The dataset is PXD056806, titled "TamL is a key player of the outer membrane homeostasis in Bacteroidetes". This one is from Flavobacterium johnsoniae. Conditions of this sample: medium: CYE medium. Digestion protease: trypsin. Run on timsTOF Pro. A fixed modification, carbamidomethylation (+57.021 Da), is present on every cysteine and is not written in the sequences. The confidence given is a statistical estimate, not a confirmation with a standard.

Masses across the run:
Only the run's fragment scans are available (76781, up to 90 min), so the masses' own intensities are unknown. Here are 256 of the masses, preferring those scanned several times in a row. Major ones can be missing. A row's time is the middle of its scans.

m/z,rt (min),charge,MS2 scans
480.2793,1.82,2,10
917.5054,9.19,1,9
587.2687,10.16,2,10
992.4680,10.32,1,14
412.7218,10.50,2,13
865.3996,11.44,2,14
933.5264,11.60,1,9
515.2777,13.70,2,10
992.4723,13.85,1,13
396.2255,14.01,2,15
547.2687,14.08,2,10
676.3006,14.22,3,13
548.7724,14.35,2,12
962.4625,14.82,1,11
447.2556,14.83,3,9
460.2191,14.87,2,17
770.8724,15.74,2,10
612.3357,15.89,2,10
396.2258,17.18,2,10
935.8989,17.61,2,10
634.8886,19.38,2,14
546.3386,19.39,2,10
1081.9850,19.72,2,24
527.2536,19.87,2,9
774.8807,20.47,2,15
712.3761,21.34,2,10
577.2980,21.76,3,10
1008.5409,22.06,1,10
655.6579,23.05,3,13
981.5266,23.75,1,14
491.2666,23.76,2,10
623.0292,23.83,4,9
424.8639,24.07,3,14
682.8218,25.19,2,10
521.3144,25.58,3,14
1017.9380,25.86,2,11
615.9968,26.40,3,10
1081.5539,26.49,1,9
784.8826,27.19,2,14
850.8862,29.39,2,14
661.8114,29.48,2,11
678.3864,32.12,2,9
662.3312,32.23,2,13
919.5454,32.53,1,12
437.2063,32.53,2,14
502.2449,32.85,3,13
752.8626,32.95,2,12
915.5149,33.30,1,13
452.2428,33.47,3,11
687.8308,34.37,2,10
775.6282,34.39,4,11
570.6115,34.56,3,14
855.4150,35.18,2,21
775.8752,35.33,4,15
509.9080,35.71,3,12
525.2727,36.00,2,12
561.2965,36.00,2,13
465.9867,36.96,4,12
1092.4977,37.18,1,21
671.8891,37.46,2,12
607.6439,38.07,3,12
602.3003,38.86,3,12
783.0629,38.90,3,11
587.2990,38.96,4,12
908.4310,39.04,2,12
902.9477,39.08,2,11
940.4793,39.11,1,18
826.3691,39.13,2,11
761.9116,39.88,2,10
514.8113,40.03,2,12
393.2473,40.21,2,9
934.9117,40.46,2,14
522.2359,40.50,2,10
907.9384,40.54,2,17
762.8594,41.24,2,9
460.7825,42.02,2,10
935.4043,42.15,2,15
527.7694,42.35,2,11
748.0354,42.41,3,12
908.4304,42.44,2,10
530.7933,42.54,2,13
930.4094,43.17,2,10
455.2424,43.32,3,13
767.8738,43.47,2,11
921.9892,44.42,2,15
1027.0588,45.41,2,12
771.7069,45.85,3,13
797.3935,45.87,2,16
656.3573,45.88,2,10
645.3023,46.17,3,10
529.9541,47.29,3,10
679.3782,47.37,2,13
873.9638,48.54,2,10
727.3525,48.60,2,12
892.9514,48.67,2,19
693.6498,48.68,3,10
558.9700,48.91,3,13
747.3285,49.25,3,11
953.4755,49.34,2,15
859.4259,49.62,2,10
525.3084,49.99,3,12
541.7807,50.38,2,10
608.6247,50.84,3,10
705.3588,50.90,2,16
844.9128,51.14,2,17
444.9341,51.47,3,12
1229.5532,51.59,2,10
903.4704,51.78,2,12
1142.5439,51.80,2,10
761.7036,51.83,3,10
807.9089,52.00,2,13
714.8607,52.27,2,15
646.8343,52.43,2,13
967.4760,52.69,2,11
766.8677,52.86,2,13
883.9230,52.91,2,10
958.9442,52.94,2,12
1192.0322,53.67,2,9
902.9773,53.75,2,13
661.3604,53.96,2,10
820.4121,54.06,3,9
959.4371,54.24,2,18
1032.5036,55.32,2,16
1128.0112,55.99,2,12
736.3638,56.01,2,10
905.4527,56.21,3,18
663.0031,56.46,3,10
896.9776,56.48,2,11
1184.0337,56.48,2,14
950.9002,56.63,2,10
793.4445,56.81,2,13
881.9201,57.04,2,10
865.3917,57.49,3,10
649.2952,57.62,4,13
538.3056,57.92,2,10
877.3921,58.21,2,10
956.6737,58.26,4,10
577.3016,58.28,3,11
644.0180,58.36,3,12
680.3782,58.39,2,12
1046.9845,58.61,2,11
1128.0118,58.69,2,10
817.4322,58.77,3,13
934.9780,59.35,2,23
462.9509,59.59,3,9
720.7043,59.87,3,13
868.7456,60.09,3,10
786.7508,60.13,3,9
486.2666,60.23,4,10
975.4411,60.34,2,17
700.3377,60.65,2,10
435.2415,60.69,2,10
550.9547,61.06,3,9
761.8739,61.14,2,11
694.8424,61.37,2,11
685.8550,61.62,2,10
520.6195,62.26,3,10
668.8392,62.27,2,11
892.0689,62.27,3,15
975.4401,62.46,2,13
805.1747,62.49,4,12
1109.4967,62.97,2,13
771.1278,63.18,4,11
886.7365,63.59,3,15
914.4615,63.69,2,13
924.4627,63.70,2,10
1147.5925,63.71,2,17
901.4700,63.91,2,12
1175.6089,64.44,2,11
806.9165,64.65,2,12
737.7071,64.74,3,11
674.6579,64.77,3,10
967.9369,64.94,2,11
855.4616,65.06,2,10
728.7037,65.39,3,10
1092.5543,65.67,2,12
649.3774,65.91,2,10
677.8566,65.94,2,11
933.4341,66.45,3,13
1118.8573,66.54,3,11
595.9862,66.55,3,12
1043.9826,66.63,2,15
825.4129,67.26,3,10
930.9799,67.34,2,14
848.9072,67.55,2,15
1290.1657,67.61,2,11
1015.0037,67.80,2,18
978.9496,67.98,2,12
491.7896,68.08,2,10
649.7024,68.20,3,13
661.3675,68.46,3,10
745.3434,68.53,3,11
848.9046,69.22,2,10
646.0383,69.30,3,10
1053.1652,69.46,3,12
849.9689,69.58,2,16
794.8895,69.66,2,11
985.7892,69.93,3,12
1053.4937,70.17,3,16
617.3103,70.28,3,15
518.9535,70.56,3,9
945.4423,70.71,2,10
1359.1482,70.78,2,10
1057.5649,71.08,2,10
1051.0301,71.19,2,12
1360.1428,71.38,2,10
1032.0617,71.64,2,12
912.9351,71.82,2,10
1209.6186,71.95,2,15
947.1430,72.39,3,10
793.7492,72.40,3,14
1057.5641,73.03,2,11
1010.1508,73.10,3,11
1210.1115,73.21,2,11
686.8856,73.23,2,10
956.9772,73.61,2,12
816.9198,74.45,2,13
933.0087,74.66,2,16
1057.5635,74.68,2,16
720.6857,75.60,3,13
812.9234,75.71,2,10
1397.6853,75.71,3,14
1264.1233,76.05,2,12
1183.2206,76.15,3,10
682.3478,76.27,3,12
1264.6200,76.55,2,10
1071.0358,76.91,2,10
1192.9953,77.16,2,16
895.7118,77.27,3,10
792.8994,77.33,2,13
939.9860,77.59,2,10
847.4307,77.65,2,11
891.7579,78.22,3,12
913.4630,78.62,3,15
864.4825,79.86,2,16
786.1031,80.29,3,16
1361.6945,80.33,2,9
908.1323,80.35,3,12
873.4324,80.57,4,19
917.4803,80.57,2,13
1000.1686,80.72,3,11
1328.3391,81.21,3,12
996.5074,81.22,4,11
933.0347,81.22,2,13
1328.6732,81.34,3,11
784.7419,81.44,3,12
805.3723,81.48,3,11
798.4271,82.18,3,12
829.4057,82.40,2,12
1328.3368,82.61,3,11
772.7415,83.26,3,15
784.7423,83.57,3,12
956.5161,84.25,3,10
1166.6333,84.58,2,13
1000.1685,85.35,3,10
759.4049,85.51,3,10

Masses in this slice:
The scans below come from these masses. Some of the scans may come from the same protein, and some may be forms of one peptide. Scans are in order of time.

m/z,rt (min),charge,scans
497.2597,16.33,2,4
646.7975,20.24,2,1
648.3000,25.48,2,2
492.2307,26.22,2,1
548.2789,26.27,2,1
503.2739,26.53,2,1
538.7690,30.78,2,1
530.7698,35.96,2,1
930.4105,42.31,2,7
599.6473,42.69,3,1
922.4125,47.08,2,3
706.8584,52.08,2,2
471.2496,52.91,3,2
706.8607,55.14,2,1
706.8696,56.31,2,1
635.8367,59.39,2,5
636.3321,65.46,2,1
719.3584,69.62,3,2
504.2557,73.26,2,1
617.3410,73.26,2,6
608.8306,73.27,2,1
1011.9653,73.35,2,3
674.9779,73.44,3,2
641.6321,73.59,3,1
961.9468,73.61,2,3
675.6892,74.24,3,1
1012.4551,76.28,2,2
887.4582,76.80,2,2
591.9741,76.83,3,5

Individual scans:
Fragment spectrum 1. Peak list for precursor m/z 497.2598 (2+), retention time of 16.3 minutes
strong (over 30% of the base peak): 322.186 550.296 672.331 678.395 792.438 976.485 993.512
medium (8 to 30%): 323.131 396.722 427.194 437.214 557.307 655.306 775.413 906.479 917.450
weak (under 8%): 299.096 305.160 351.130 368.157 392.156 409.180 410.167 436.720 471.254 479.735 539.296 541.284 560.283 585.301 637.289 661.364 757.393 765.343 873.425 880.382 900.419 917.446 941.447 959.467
Rank 1: SNNKLDFR - 0.99
Source protein: Hypothetical lipoprotein (Fjoh_2151, A5FHZ5)
Fragment annotation:
- 322.186: y2
- 437.214: y3
- 550.296: y4
- 678.395: y5
- 792.438: y6
- 396.722: y6(2+)
- 906.479: y7
- 557.307: b5
- 672.331: b6
- 305.160: y2-NH3
- 661.364: y5-NH3
- 775.413: y6-NH3
- 299.096: b3-NH3
- 427.194: b4-NH3
- 539.296: b5-H2O
- 655.306: b6-NH3
- 993.512: prec
- 471.254: internal NKLD

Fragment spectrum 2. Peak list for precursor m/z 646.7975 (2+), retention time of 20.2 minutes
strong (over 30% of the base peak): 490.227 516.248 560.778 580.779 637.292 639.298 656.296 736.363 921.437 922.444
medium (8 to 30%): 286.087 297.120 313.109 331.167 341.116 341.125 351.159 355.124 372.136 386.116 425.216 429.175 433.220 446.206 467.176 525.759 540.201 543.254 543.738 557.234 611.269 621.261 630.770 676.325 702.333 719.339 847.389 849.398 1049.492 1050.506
Rank 1: none found

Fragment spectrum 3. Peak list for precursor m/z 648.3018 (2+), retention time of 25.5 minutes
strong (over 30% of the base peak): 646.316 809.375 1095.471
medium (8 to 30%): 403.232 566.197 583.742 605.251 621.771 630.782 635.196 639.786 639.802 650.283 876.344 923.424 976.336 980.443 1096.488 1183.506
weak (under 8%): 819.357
Rank 1: LSDGNYDGAIDR - 0.99
Source protein: Hypothetical lipoprotein (Fjoh_2151, A5FHZ5)
Fragment annotation:
- 403.232: y3
- 646.316: y6
- 809.375: y7
- 923.424: y8
- 980.443: y9
- 1095.471: y10
- 650.283: b6
- 876.344: b9-NH3
- 639.786: prec-NH3(2+)

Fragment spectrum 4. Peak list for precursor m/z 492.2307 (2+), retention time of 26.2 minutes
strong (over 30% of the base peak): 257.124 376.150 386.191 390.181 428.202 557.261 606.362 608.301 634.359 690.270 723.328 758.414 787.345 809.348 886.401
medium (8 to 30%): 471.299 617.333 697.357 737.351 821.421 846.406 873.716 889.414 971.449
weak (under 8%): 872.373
Rank 1: LM(+15.99)DDAQFK - 0.90
Source protein: Hypothetical lipoprotein (Fjoh_2151, A5FHZ5)
Fragment annotation:
- 608.301: y5
- 723.328: y6
- 376.150: b3
- 690.270: b6

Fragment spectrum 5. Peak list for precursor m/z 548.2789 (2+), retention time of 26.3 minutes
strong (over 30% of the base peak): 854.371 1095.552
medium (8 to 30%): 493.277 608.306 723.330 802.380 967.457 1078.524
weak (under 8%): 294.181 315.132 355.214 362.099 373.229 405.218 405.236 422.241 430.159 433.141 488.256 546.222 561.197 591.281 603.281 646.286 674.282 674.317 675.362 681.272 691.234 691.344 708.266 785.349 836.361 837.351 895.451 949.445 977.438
Relative to scan 4, the neutral mass is about 112.10 Da heavier. Recurring here: scan 4's y5 and y6. Shifted by that mass: that scan's b3 to 488.256 (b4 here), b6 to 802.380 (b7 here).
Rank 1: KLMDDAQFK - 0.99
Source protein: Hypothetical lipoprotein (Fjoh_2151, A5FHZ5)
Fragment annotation:
- 294.181: y2
- 422.241: y3
- 493.277: y4
- 608.306: y5
- 723.330: y6
- 854.371: y7
- 967.457: y8
- 373.229: b3
- 488.256: b4
- 603.281: b5
- 674.317: b6
- 802.380: b7
- 949.445: b8
- 405.218: y3-NH3
- 591.281: y5-NH3
- 836.361: y7-H2O
- 837.351: y7-NH3
- 355.214: b3-H2O
- 785.349: b7-NH3
- 1095.552: prec
- 315.132: internal DAQ
- 362.099: internal MDD
- 430.159: internal DDAQ
- 433.141: internal MDDA

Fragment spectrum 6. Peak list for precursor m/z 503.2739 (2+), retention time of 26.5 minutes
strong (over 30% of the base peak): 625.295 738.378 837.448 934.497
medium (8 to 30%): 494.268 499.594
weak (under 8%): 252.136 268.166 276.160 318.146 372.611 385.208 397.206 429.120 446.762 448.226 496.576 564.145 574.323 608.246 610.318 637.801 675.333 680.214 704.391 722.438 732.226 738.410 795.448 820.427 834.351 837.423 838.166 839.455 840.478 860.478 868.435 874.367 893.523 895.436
Rank 1: unassigned

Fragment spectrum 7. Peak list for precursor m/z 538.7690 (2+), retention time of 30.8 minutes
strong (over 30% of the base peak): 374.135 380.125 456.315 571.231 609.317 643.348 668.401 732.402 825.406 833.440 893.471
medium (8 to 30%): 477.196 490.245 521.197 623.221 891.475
Rank 1: NETEM(+15.99)VIPK - 0.90
Source protein: Hypothetical lipoprotein (Fjoh_2151, A5FHZ5)
Fragment annotation:
- 456.315: y4
- 732.402: y6
- 833.440: y7
- 668.401: y6-CH4SO

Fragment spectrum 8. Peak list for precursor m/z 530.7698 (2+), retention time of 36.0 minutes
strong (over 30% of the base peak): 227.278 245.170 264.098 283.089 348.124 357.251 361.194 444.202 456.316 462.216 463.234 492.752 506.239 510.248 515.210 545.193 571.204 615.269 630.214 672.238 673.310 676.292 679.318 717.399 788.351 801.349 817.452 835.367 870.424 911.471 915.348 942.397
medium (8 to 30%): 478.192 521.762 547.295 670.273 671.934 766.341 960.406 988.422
Rank 1: NETEMVIPK - 0.90
Source protein: Hypothetical lipoprotein (Fjoh_2151, A5FHZ5)
Fragment annotation:
- 357.251: y3
- 456.316: y4
- 817.452: y7
- 521.762: prec-H2O(2+)

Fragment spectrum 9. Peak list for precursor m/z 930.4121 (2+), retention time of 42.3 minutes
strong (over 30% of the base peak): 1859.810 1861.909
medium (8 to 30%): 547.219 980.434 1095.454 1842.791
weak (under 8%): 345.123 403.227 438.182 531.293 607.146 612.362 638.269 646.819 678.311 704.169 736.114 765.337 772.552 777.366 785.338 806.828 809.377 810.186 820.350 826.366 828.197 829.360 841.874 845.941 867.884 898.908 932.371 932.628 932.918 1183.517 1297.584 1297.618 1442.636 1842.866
Against scan 3, this peptide measures about 564.22 Da heavier. The peaks in common include that scan's y3, y7, y9 and y10.
Rank 1: TTQSM(+15.99)LSDGNYDGAIDR - 0.99
Source protein: Hypothetical lipoprotein (Fjoh_2151, A5FHZ5)
Fragment annotation:
- 403.227: y3
- 531.293: y5
- 809.377: y7
- 980.434: y9
- 1095.454: y10
- 1442.636: y13
- 829.360: y15(2+)
- 678.311: b6
- 765.337: b7
- 820.350: y15-H2O(2+)
- 547.219: b5-H2O
- 1859.810: prec

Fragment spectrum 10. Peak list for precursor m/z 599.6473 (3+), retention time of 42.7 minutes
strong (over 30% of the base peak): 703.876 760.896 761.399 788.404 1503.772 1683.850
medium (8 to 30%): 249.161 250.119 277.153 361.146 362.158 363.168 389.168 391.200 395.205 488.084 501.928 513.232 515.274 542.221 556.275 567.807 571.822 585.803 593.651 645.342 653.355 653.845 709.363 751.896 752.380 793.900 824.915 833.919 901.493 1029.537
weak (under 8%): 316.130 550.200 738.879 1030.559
Rank 1: IYNTYLQLNNRQEK - 0.99
Source protein: Hypothetical lipoprotein (Fjoh_2151, A5FHZ5)
Fragment annotation:
- 788.404: y6
- 901.493: y7
- 1029.537: y8
- 515.274: y8(2+)
- 571.822: y9(2+)
- 653.355: y10(2+)
- 703.876: y11(2+)
- 760.896: y12(2+)
- 1683.850: y13
- 277.153: b2
- 391.200: b3
- 761.399: b12(2+)
- 751.896: y12-H2O(2+)
- 833.919: y13-NH3(2+)
- 1503.772: b12-H2O
- 752.380: b12-H2O(2+)
- 249.161: a2
- 593.651: prec-H2O(3+)

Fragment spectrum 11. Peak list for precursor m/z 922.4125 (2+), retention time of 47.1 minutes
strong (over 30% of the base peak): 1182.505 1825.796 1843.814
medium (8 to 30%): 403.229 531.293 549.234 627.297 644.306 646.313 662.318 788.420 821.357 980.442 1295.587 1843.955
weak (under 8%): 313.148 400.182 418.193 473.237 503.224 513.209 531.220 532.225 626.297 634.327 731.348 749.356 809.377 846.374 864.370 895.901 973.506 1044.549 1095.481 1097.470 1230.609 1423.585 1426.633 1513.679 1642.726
Against scan 9, this peptide measures about 16.00 Da lighter. Recurring here: scan 9's y3, y5, y7 and y9. Shifted by that mass, divided by the ion's charge: that scan's b6 to 662.318, y13 to 1426.633, y15(2+) to 821.357.
Rank 1: TTQSMLSDGNYDGAIDR - 0.99
Source protein: Hypothetical lipoprotein (Fjoh_2151, A5FHZ5)
Fragment annotation:
- 403.229: y3
- 531.293: y5
- 646.313: y6
- 809.377: y7
- 980.442: y9
- 1095.481: y10
- 1182.505: y11
- 1295.587: y12
- 1426.633: y13
- 1513.679: y14
- 821.357: y15(2+)
- 418.193: b4
- 549.234: b5
- 662.318: b6
- 749.356: b7
- 864.370: b8
- 313.148: b3-H2O
- 400.182: b4-H2O
- 531.220: b5-H2O
- 644.306: b6-H2O
- 731.348: b7-H2O
- 846.374: b8-H2O
- 1423.585: b14-H2O
- 634.327: a6
- 1843.814: prec

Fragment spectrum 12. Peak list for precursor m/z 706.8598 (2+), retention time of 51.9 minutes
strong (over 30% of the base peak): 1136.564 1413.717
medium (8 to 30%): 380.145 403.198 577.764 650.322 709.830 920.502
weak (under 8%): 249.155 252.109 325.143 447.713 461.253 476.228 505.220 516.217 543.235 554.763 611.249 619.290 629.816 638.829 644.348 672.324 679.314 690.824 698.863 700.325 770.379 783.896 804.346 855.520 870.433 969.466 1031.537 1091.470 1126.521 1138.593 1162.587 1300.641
Rank 1: IYN(+0.98)TYLQLNNR - 0.98
Source protein: Hypothetical lipoprotein (Fjoh_2151, A5FHZ5)
Fragment annotation:
- 403.198: y3
- 644.348: y5
- 920.502: y7
- 1136.564: y9
- 650.322: y10(2+)
- 249.155: a2
- 380.145: internal YN(+0.98)T

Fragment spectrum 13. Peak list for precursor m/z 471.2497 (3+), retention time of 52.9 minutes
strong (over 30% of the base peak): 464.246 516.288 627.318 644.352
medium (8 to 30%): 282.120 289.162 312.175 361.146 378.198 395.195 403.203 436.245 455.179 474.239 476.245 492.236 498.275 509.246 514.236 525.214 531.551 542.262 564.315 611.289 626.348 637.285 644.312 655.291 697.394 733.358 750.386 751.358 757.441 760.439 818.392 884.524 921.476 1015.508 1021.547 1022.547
Against scan 10, this peptide measures about 385.19 Da lighter. Moved by the same mass: scan 10's y6 to 403.203 (y3 here), y7 to 516.288 (y4 here), y8 to 644.352 (y5 here).
Rank 1: IYNTYLQLNNR - 0.99
Source protein: Hypothetical lipoprotein (Fjoh_2151, A5FHZ5)
Fragment annotation:
- 289.162: y2
- 403.203: y3
- 516.288: y4
- 644.352: y5
- 757.441: y6
- 1021.547: y8
- 492.236: b4
- 498.275: y4-H2O
- 627.318: y5-NH3
- 474.239: b4-H2O
- 637.285: b5-H2O
- 750.386: b6-H2O
- 751.358: b6-NH3

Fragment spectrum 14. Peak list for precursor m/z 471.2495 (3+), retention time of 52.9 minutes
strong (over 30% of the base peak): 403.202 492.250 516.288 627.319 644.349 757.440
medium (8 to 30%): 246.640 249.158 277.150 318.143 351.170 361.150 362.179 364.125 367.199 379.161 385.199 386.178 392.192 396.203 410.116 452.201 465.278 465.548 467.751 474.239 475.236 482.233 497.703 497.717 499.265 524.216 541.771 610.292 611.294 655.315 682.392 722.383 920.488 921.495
Same precursor as scan 13 and at about the same time. Recurring here: scan 13's y3, y4, y5 and y6.
Rank 1: IYNTYLQLNNR - 0.99
Source protein: Hypothetical lipoprotein (Fjoh_2151, A5FHZ5)
Fragment annotation:
- 403.202: y3
- 516.288: y4
- 644.349: y5
- 757.440: y6
- 920.488: y7
- 277.150: b2
- 492.250: b4
- 655.315: b5
- 386.178: y3-NH3
- 499.265: y4-NH3
- 627.319: y5-NH3
- 474.239: b4-H2O
- 249.158: a2
- 361.150: internal YNT-H2O
- 379.161: internal YNT

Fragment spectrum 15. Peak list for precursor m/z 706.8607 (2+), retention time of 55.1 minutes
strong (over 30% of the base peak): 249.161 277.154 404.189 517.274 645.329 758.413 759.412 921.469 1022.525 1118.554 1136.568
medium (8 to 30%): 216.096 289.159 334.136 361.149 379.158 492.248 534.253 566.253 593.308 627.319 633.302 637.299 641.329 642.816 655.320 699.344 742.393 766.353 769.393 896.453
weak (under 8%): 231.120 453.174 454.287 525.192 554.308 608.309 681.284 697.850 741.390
Compared with scan 13, this peptide measures about 0.98 Da heavier. Recurring here: that scan's b4 and y2. Shifted by that mass: scan 13's y3 to 404.189, y4 to 517.274, y5 to 645.329, y6 to 758.413, y8 to 1022.525.
Rank 1: IYNTYLQLN(+0.98)NR - 0.65; alternatively IYNTYLQLNN(+0.98)R - 0.35
The site of the modification is ambiguous.
Source protein: Hypothetical lipoprotein (Fjoh_2151, A5FHZ5)
Fragment annotation (top candidate):
- 289.159: y2
- 404.189: y3
- 517.274: y4
- 645.329: y5
- 758.413: y6
- 921.469: y7
- 1022.525: y8
- 1136.568: y9
- 277.154: b2
- 492.248: b4
- 655.320: b5
- 896.453: b7
- 741.390: y6-NH3
- 1118.554: y9-H2O
- 637.299: b5-H2O
- 249.161: a2
- 697.850: prec-H2O(2+)
- 216.096: internal NT
- 361.149: internal YNT-H2O
- 379.158: internal YNT

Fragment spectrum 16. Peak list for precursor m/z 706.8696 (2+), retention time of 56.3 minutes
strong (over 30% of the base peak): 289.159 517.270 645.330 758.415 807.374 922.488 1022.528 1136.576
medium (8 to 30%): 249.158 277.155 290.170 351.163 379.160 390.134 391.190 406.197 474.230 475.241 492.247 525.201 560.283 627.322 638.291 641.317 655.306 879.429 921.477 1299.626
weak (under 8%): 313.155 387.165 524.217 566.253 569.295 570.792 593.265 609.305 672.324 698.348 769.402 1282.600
Compared with scan 13, the neutral mass is about 1.00 Da heavier. The peaks in common include scan 13's b4 and y2. Moved by the same mass: that scan's y8 to 1022.528.
Rank 1: IYNTYLQLN(+0.98)NR - 0.85; alternatively IYNTYLQLNN(+0.98)R - 0.05
The site of the modification is ambiguous.
Source protein: Hypothetical lipoprotein (Fjoh_2151, A5FHZ5)
Fragment annotation (top candidate):
- 289.159: y2
- 517.270: y4
- 645.330: y5
- 758.415: y6
- 921.477: y7
- 1022.528: y8
- 1136.576: y9
- 1299.626: y10
- 277.155: b2
- 492.247: b4
- 655.306: b5
- 387.165: y3-NH3
- 560.283: y9-NH3(2+)
- 1282.600: y10-NH3
- 641.317: y10-H2O(2+)
- 474.230: b4-H2O
- 638.291: b5-NH3
- 879.429: b7-NH3
- 249.158: a2
- 698.348: prec-NH3(2+)
- 379.160: internal YNT

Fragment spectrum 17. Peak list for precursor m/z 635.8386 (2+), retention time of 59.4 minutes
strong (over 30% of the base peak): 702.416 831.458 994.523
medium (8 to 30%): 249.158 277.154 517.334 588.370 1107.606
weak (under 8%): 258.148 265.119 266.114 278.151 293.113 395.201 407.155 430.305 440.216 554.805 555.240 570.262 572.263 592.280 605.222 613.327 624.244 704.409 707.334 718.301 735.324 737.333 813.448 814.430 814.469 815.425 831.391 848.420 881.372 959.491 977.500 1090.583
Rank 1: YLYENASGLLK - 0.99
Source protein: Hypothetical lipoprotein (Fjoh_2151, A5FHZ5)
Fragment annotation:
- 430.305: y4
- 517.334: y5
- 588.370: y6
- 702.416: y7
- 831.458: y8
- 994.523: y9
- 1107.606: y10
- 277.154: b2
- 440.216: b3
- 813.448: y8-H2O
- 814.430: y8-NH3
- 977.500: y9-NH3
- 1090.583: y10-NH3
- 881.372: b8-NH3
- 249.158: a2
- 265.119: internal YE-CO
- 293.113: internal YE
- 407.155: internal YEN

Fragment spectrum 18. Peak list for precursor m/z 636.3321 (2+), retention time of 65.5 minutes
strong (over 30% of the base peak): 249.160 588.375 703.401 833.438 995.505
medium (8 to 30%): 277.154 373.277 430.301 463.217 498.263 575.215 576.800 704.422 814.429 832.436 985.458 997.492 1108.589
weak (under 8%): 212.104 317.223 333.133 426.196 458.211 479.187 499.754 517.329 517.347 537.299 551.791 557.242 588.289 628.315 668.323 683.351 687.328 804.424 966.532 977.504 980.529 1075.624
Against scan 17, this peptide measures about 0.99 Da heavier. The peaks in common include that scan's b2, y4, y5 and y6. Shifted by that mass: that scan's y7 to 703.401, y8 to 832.436, y9 to 995.505, y10 to 1108.589.
Rank 1: YLYEN(+0.98)ASGLLK - 0.99
Source protein: Hypothetical lipoprotein (Fjoh_2151, A5FHZ5)
Fragment annotation:
- 373.277: y3
- 430.301: y4
- 517.329: y5
- 588.375: y6
- 703.401: y7
- 832.436: y8
- 995.505: y9
- 498.263: y9(2+)
- 1108.589: y10
- 277.154: b2
- 814.429: y8-H2O
- 977.504: y9-H2O
- 249.160: a2

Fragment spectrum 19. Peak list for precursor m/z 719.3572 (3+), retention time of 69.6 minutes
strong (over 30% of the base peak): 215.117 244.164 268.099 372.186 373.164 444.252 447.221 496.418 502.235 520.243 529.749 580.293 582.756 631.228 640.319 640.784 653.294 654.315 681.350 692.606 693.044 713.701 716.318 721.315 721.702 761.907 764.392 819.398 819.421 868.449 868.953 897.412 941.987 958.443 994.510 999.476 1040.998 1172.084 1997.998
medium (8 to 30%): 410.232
Rank 1: GTDFVDVYAKNETEMVIPK - 0.90
Source protein: Hypothetical lipoprotein (Fjoh_2151, A5FHZ5)
Fragment annotation:
- 244.164: y2
- 868.449: y15(2+)
- 941.987: y16(2+)
- 1997.998: y17
- 520.243: b5
- 897.412: b8
- 1040.998: y18-H2O(2+)
- 502.235: b5-H2O
- 716.318: b7-H2O
- 372.186: internal KNE

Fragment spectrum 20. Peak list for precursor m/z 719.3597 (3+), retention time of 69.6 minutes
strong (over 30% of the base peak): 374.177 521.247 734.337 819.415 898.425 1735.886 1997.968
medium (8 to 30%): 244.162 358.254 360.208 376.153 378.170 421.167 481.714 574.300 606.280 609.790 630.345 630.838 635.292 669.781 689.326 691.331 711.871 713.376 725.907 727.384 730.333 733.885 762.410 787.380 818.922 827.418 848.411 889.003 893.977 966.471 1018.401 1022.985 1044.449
Rank 1: GTDFVDVYAKNETEMVIPK - 0.90
Source protein: Hypothetical lipoprotein (Fjoh_2151, A5FHZ5)
Fragment annotation:
- 244.162: y2
- 630.345: y11(2+)
- 711.871: y12(2+)
- 818.922: y14(2+)
- 1735.886: y15
- 1997.968: y17
- 421.167: b4
- 734.337: b7

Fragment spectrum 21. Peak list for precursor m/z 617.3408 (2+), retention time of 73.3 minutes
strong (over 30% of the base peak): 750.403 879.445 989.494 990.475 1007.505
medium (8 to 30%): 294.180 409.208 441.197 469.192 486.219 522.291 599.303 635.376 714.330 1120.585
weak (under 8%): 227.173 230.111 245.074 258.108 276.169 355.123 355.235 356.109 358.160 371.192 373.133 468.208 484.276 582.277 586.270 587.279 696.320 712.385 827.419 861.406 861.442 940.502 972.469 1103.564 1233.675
Rank 1: LLQEDLLDFK - 0.99
Source protein: Hypothetical lipoprotein (Fjoh_2151, A5FHZ5)
Fragment annotation:
- 294.180: y2
- 409.208: y3
- 522.291: y4
- 635.376: y5
- 750.403: y6
- 879.445: y7
- 1007.505: y8
- 1120.585: y9
- 227.173: b2
- 355.235: b3
- 484.276: b4
- 599.303: b5
- 712.385: b6
- 940.502: b8
- 276.169: y2-H2O
- 861.442: y7-H2O
- 989.494: y8-H2O
- 990.475: y8-NH3
- 1103.564: y9-NH3
- 582.277: b5-NH3
- 1233.675: prec
- 258.108: internal QE
- 355.123: internal QED-H2O
- 358.160: internal EDL
- 371.192: internal LQE
- 373.133: internal QED
- 486.219: internal LQED

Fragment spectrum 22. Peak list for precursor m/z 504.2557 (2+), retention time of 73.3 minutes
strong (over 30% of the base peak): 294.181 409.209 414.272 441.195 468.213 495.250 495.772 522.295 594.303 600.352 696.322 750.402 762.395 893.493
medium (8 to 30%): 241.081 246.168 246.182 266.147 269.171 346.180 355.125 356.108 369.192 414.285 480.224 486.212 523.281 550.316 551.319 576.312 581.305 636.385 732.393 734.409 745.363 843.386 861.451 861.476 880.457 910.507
Compared with scan 21, the neutral mass is about 226.17 Da lighter. Shared peaks include scan 21's y2, y3, y4 and y6. Moved by the same mass: that scan's b6 to 486.212 (b4 here).
Rank 1: QEDLLDFK - 0.98
Source protein: Hypothetical lipoprotein (Fjoh_2151, A5FHZ5)
Fragment annotation:
- 294.181: y2
- 409.209: y3
- 522.295: y4
- 750.402: y6
- 486.212: b4
- 732.393: y6-H2O
- 241.081: b2-NH3
- 355.125: b3-H2O
- 356.108: b3-NH3
- 468.213: b4-H2O
- 696.322: b6-H2O
- 843.386: b7-H2O
- 495.250: prec-H2O(2+)

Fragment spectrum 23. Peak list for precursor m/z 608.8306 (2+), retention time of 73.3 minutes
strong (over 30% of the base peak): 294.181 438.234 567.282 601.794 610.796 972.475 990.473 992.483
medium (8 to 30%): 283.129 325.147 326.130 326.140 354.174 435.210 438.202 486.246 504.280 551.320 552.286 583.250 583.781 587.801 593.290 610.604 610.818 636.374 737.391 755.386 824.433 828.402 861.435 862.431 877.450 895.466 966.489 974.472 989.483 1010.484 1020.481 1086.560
Rank 1: LLQ(-17.03)EDLLDFK - 0.35
Source protein: Hypothetical lipoprotein (Fjoh_2151, A5FHZ5), if the peptide is right
Fragment annotation:
- 294.181: y2
- 990.473: y8
- 552.286: y9(2+)
- 504.280: y4-H2O
- 861.435: y7-H2O
- 862.431: y7-NH3
- 972.475: y8-H2O

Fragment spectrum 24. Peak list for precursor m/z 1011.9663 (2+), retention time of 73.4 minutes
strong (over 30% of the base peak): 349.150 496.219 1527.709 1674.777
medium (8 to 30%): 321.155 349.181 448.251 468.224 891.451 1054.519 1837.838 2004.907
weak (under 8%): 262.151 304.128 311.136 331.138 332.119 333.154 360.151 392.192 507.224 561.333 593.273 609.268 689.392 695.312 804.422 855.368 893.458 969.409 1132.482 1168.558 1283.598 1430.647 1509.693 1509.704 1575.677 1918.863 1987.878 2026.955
Rank 1: NAYFPFDNYSDQIVSSR - 0.99
Source protein: Hypothetical lipoprotein (Fjoh_2151, A5FHZ5)
Fragment annotation:
- 262.151: y2
- 349.181: y3
- 448.251: y4
- 561.333: y5
- 689.392: y6
- 804.422: y7
- 891.451: y8
- 1054.519: y9
- 1168.558: y10
- 1283.598: y11
- 1430.647: y12
- 1527.709: y13
- 1674.777: y14
- 1837.838: y15
- 349.150: b3
- 496.219: b4
- 593.273: b5
- 855.368: b7
- 969.409: b8
- 1132.482: b9
- 1575.677: b13
- 1509.693: y13-H2O
- 331.138: b3-H2O
- 332.119: b3-NH3
- 321.155: a3
- 468.224: a4
- 311.136: internal YF
- 507.224: internal FPFD

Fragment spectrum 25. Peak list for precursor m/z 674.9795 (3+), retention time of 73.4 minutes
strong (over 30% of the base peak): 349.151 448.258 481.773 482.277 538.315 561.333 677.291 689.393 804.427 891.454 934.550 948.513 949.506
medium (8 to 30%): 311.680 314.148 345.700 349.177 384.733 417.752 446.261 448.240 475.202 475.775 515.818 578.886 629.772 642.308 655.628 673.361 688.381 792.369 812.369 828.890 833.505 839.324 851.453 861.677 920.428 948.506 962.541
Same neutral mass as scan 24, in a different charge state and at about the same time. Shared peaks include that scan's b3, y3, y4, y5, y6, y7 and y8.
Rank 1: NAYFPFDNYSDQIVSSR - 0.99
Source protein: Hypothetical lipoprotein (Fjoh_2151, A5FHZ5)
Fragment annotation:
- 349.177: y3
- 448.258: y4
- 561.333: y5
- 689.393: y6
- 804.427: y7
- 891.454: y8
- 642.308: y11(2+)
- 349.151: b3
- 828.890: y14-H2O(2+)
Likely also present: LHRDVIVELPYEIVAEK [z=3] - y4 446.261, b7 833.505, y7 851.453, y8 948.506, b8 962.541

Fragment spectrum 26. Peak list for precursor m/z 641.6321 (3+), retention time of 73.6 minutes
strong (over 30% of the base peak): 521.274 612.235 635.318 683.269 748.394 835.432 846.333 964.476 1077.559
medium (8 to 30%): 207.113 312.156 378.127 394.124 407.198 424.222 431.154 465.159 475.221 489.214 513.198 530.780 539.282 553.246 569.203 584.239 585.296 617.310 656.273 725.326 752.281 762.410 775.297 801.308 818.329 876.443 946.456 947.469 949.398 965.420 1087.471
Rank 1: AYDDFAYLESINPNYK - 0.99
Source protein: Hypothetical lipoprotein (Fjoh_2151, A5FHZ5)
Fragment annotation:
- 424.222: y3
- 521.274: y4
- 635.318: y5
- 748.394: y6
- 835.432: y7
- 964.476: y8
- 1077.559: y9
- 539.282: y9(2+)
- 465.159: b4
- 612.235: b5
- 683.269: b6
- 846.333: b7
- 407.198: y3-NH3
- 946.456: y8-H2O
- 207.113: a2
- 584.239: a5
- 394.124: internal YDD
- 489.214: internal NPNY

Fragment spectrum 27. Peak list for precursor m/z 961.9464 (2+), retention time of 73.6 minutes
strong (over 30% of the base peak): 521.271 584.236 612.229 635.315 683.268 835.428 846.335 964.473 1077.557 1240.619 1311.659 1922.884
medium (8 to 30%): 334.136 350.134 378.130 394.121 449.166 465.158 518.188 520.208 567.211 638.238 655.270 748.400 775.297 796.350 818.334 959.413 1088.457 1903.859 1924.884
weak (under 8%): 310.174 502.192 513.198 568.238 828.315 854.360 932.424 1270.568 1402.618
Same neutral mass as scan 26, in a different charge state and at about the same time. Recurring here: that scan's b6, b7, y4, y5, y6, y7, y8 and y9.
Rank 1: AYDDFAYLESINPNYK - 0.99
Source protein: Hypothetical lipoprotein (Fjoh_2151, A5FHZ5)
Fragment annotation:
- 310.174: y2
- 521.271: y4
- 635.315: y5
- 748.400: y6
- 835.428: y7
- 964.473: y8
- 1077.557: y9
- 1240.619: y10
- 1311.659: y11
- 350.134: b3
- 465.158: b4
- 612.229: b5
- 683.268: b6
- 846.335: b7
- 959.413: b8
- 1088.457: b9
- 1402.618: b12
- 828.315: b7-H2O
- 1270.568: b11-H2O
- 584.236: a5
- 655.270: a6
- 818.334: a7
- 1922.884: prec
- 378.130: internal DDF
- 449.166: internal DDFA

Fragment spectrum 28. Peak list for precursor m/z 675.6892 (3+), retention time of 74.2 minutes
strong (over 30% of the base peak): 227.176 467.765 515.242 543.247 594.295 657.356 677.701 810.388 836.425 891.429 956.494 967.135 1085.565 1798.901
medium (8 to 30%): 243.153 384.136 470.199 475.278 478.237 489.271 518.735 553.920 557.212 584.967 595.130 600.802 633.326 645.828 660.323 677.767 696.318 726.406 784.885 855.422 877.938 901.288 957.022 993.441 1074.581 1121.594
Against scan 21, the neutral mass is about 791.38 Da heavier. Shared peaks include scan 21's b2. Shifted by that mass: that scan's y2 to 1085.565 (y9 here), y8 to 1798.901 (y15 here).
Rank 1: LLQEDLLDFKTYGLNDK - 0.90
Source protein: Hypothetical lipoprotein (Fjoh_2151, A5FHZ5)
Fragment annotation:
- 489.271: y4
- 810.388: y7
- 1085.565: y9
- 600.802: y10(2+)
- 657.356: y11(2+)
- 1798.901: y15
- 956.494: y16(2+)
- 227.176: b2
- 891.429: y15-NH3(2+)

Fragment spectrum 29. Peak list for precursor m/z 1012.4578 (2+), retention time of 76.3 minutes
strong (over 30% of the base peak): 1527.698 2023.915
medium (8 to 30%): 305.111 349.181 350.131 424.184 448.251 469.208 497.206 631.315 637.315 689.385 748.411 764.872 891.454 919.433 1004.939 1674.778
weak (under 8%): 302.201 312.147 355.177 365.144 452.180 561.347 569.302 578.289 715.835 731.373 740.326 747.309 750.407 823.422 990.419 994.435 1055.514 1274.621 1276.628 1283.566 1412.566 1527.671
Against scan 24, this peptide measures about 0.98 Da heavier. The peaks in common include that scan's y3, y4, y5, y6, y8, y13 and y14. Moved by the same mass: scan 24's b3 to 350.131, b4 to 497.206.
Rank 1: N(+0.98)AYFPFDNYSDQIVSSR - 0.95
Source protein: Hypothetical lipoprotein (Fjoh_2151, A5FHZ5)
Fragment annotation:
- 349.181: y3
- 448.251: y4
- 561.347: y5
- 689.385: y6
- 891.454: y8
- 1283.566: y11
- 715.835: y12(2+)
- 1527.698: y13
- 1674.778: y14
- 919.433: y15(2+)
- 350.131: b3
- 497.206: b4
- 469.208: a4
- 2023.915: prec
- 365.144: internal NYS

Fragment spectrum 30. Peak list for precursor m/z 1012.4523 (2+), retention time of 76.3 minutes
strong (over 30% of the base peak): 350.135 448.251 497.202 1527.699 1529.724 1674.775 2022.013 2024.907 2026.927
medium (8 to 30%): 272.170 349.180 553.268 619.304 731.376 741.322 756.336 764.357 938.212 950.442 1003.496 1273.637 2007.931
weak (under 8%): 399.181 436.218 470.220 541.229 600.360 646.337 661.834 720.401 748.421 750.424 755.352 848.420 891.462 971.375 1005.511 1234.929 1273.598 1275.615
Same precursor as scan 29 and at about the same time. Recurring here: scan 29's b3, b4, y3, y4, y8, y13 and y14.
Rank 1: N(+0.98)AYFPFDNYSDQIVSSR - 0.75
Source protein: Hypothetical lipoprotein (Fjoh_2151, A5FHZ5), if the peptide is right
Fragment annotation:
- 349.180: y3
- 448.251: y4
- 891.462: y8
- 1527.699: y13
- 764.357: y13(2+)
- 1674.775: y14
- 350.135: b3
- 497.202: b4
- 741.322: b6
- 755.352: y13-H2O(2+)

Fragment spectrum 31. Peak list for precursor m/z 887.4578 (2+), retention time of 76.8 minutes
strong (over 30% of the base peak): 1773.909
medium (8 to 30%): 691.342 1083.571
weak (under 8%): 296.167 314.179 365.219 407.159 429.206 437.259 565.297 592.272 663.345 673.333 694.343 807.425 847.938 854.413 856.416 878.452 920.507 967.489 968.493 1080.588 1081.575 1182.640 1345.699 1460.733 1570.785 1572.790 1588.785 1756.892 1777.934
Rank 1: GKQDYVYLLEEAFAK - 0.99
Source protein: Hypothetical lipoprotein (Fjoh_2151, A5FHZ5)
Fragment annotation:
- 365.219: y3
- 565.297: y5
- 694.343: y6
- 807.425: y7
- 920.507: y8
- 1083.571: y9
- 1182.640: y10
- 1345.699: y11
- 1460.733: y12
- 1588.785: y13
- 314.179: b3
- 429.206: b4
- 592.272: b5
- 691.342: b6
- 854.413: b7
- 967.489: b8
- 1570.785: y13-H2O
- 296.167: b3-H2O
- 673.333: b6-H2O
- 663.345: a6
- 878.452: prec-H2O(2+)
- 1773.909: prec
- 407.159: internal QDY

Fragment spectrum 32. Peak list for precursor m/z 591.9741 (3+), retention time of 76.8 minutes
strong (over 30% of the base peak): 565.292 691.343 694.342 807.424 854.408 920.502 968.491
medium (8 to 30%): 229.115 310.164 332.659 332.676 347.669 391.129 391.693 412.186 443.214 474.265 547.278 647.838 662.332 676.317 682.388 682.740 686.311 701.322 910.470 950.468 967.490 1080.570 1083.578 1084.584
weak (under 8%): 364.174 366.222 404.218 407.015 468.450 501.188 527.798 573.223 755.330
The same neutral mass as scan 31, at another charge and at about the same time. Shared peaks include that scan's b6, b7, b8, y5, y6, y7, y8 and y9.
Rank 1: GKQDYVYLLEEAFAK - 0.90
Source protein: Hypothetical lipoprotein (Fjoh_2151, A5FHZ5)
Fragment annotation:
- 565.292: y5
- 694.342: y6
- 347.669: y6(2+)
- 807.424: y7
- 404.218: y7(2+)
- 920.502: y8
- 1083.578: y9
- 691.343: b6
- 854.408: b7
- 967.490: b8
- 1080.570: b9
- 547.278: y5-H2O
- 412.186: b4-NH3
- 950.468: b8-NH3
- 443.214: internal LEEA

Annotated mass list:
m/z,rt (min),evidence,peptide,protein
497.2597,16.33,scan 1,SNNKLDFR,Hypothetical lipoprotein (A5FHZ5)
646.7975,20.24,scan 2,unknown,-
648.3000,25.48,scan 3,LSDGNYDGAIDR,Hypothetical lipoprotein (A5FHZ5)
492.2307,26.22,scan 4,LM(+15.99)DDAQFK,Hypothetical lipoprotein (A5FHZ5)
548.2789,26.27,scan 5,KLMDDAQFK,Hypothetical lipoprotein (A5FHZ5)
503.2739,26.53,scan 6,unknown,-
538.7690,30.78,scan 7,NETEM(+15.99)VIPK,Hypothetical lipoprotein (A5FHZ5)
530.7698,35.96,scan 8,NETEMVIPK,Hypothetical lipoprotein (A5FHZ5)
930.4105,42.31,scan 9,TTQSM(+15.99)LSDGNYDGAIDR,Hypothetical lipoprotein (A5FHZ5)
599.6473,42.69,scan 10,IYNTYLQLNNRQEK,Hypothetical lipoprotein (A5FHZ5)
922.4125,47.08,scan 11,TTQSMLSDGNYDGAIDR,Hypothetical lipoprotein (A5FHZ5)
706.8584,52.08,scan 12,IYN(+0.98)TYLQLNNR,Hypothetical lipoprotein (A5FHZ5)
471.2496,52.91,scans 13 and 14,IYNTYLQLNNR,Hypothetical lipoprotein (A5FHZ5)
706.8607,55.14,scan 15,IYNTYLQLN(+0.98)NR (site uncertain),Hypothetical lipoprotein (A5FHZ5)
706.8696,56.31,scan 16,IYNTYLQLN(+0.98)NR (site uncertain),Hypothetical lipoprotein (A5FHZ5)
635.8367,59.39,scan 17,YLYENASGLLK,Hypothetical lipoprotein (A5FHZ5)
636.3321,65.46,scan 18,YLYEN(+0.98)ASGLLK,Hypothetical lipoprotein (A5FHZ5)
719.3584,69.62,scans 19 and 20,GTDFVDVYAKNETEMVIPK,Hypothetical lipoprotein (A5FHZ5)
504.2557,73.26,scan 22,QEDLLDFK,Hypothetical lipoprotein (A5FHZ5)
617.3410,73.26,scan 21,LLQEDLLDFK,Hypothetical lipoprotein (A5FHZ5)
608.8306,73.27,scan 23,LLQ(-17.03)EDLLDFK (only a guess),"Hypothetical lipoprotein (A5FHZ5), if the peptide is right"
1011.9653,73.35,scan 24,NAYFPFDNYSDQIVSSR,Hypothetical lipoprotein (A5FHZ5)
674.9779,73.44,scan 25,NAYFPFDNYSDQIVSSR,Hypothetical lipoprotein (A5FHZ5)
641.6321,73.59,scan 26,AYDDFAYLESINPNYK,Hypothetical lipoprotein (A5FHZ5)
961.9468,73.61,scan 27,AYDDFAYLESINPNYK,Hypothetical lipoprotein (A5FHZ5)
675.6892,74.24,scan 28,LLQEDLLDFKTYGLNDK,Hypothetical lipoprotein (A5FHZ5)
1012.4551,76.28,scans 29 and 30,N(+0.98)AYFPFDNYSDQIVSSR,Hypothetical lipoprotein (A5FHZ5)
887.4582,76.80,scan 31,GKQDYVYLLEEAFAK,Hypothetical lipoprotein (A5FHZ5)
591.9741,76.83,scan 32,GKQDYVYLLEEAFAK,Hypothetical lipoprotein (A5FHZ5)

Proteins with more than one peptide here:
- Scans 1, 3, 4, 5, 7, 8, 9, 10, 11, 12, 13, 14, 15, 16, 17, 18, 19, 20, 21, 22, 24, 25, 26, 27, 28, 29, 31 and 32: 16 peptides of Hypothetical lipoprotein (Fjoh_2151, A5FHZ5). These scans cover residues 22-38, 51-65, 89-102, 117-133, 139-157, 159-174 and 178-222 of its 395 residues. Scans 23 and 30 may belong here too.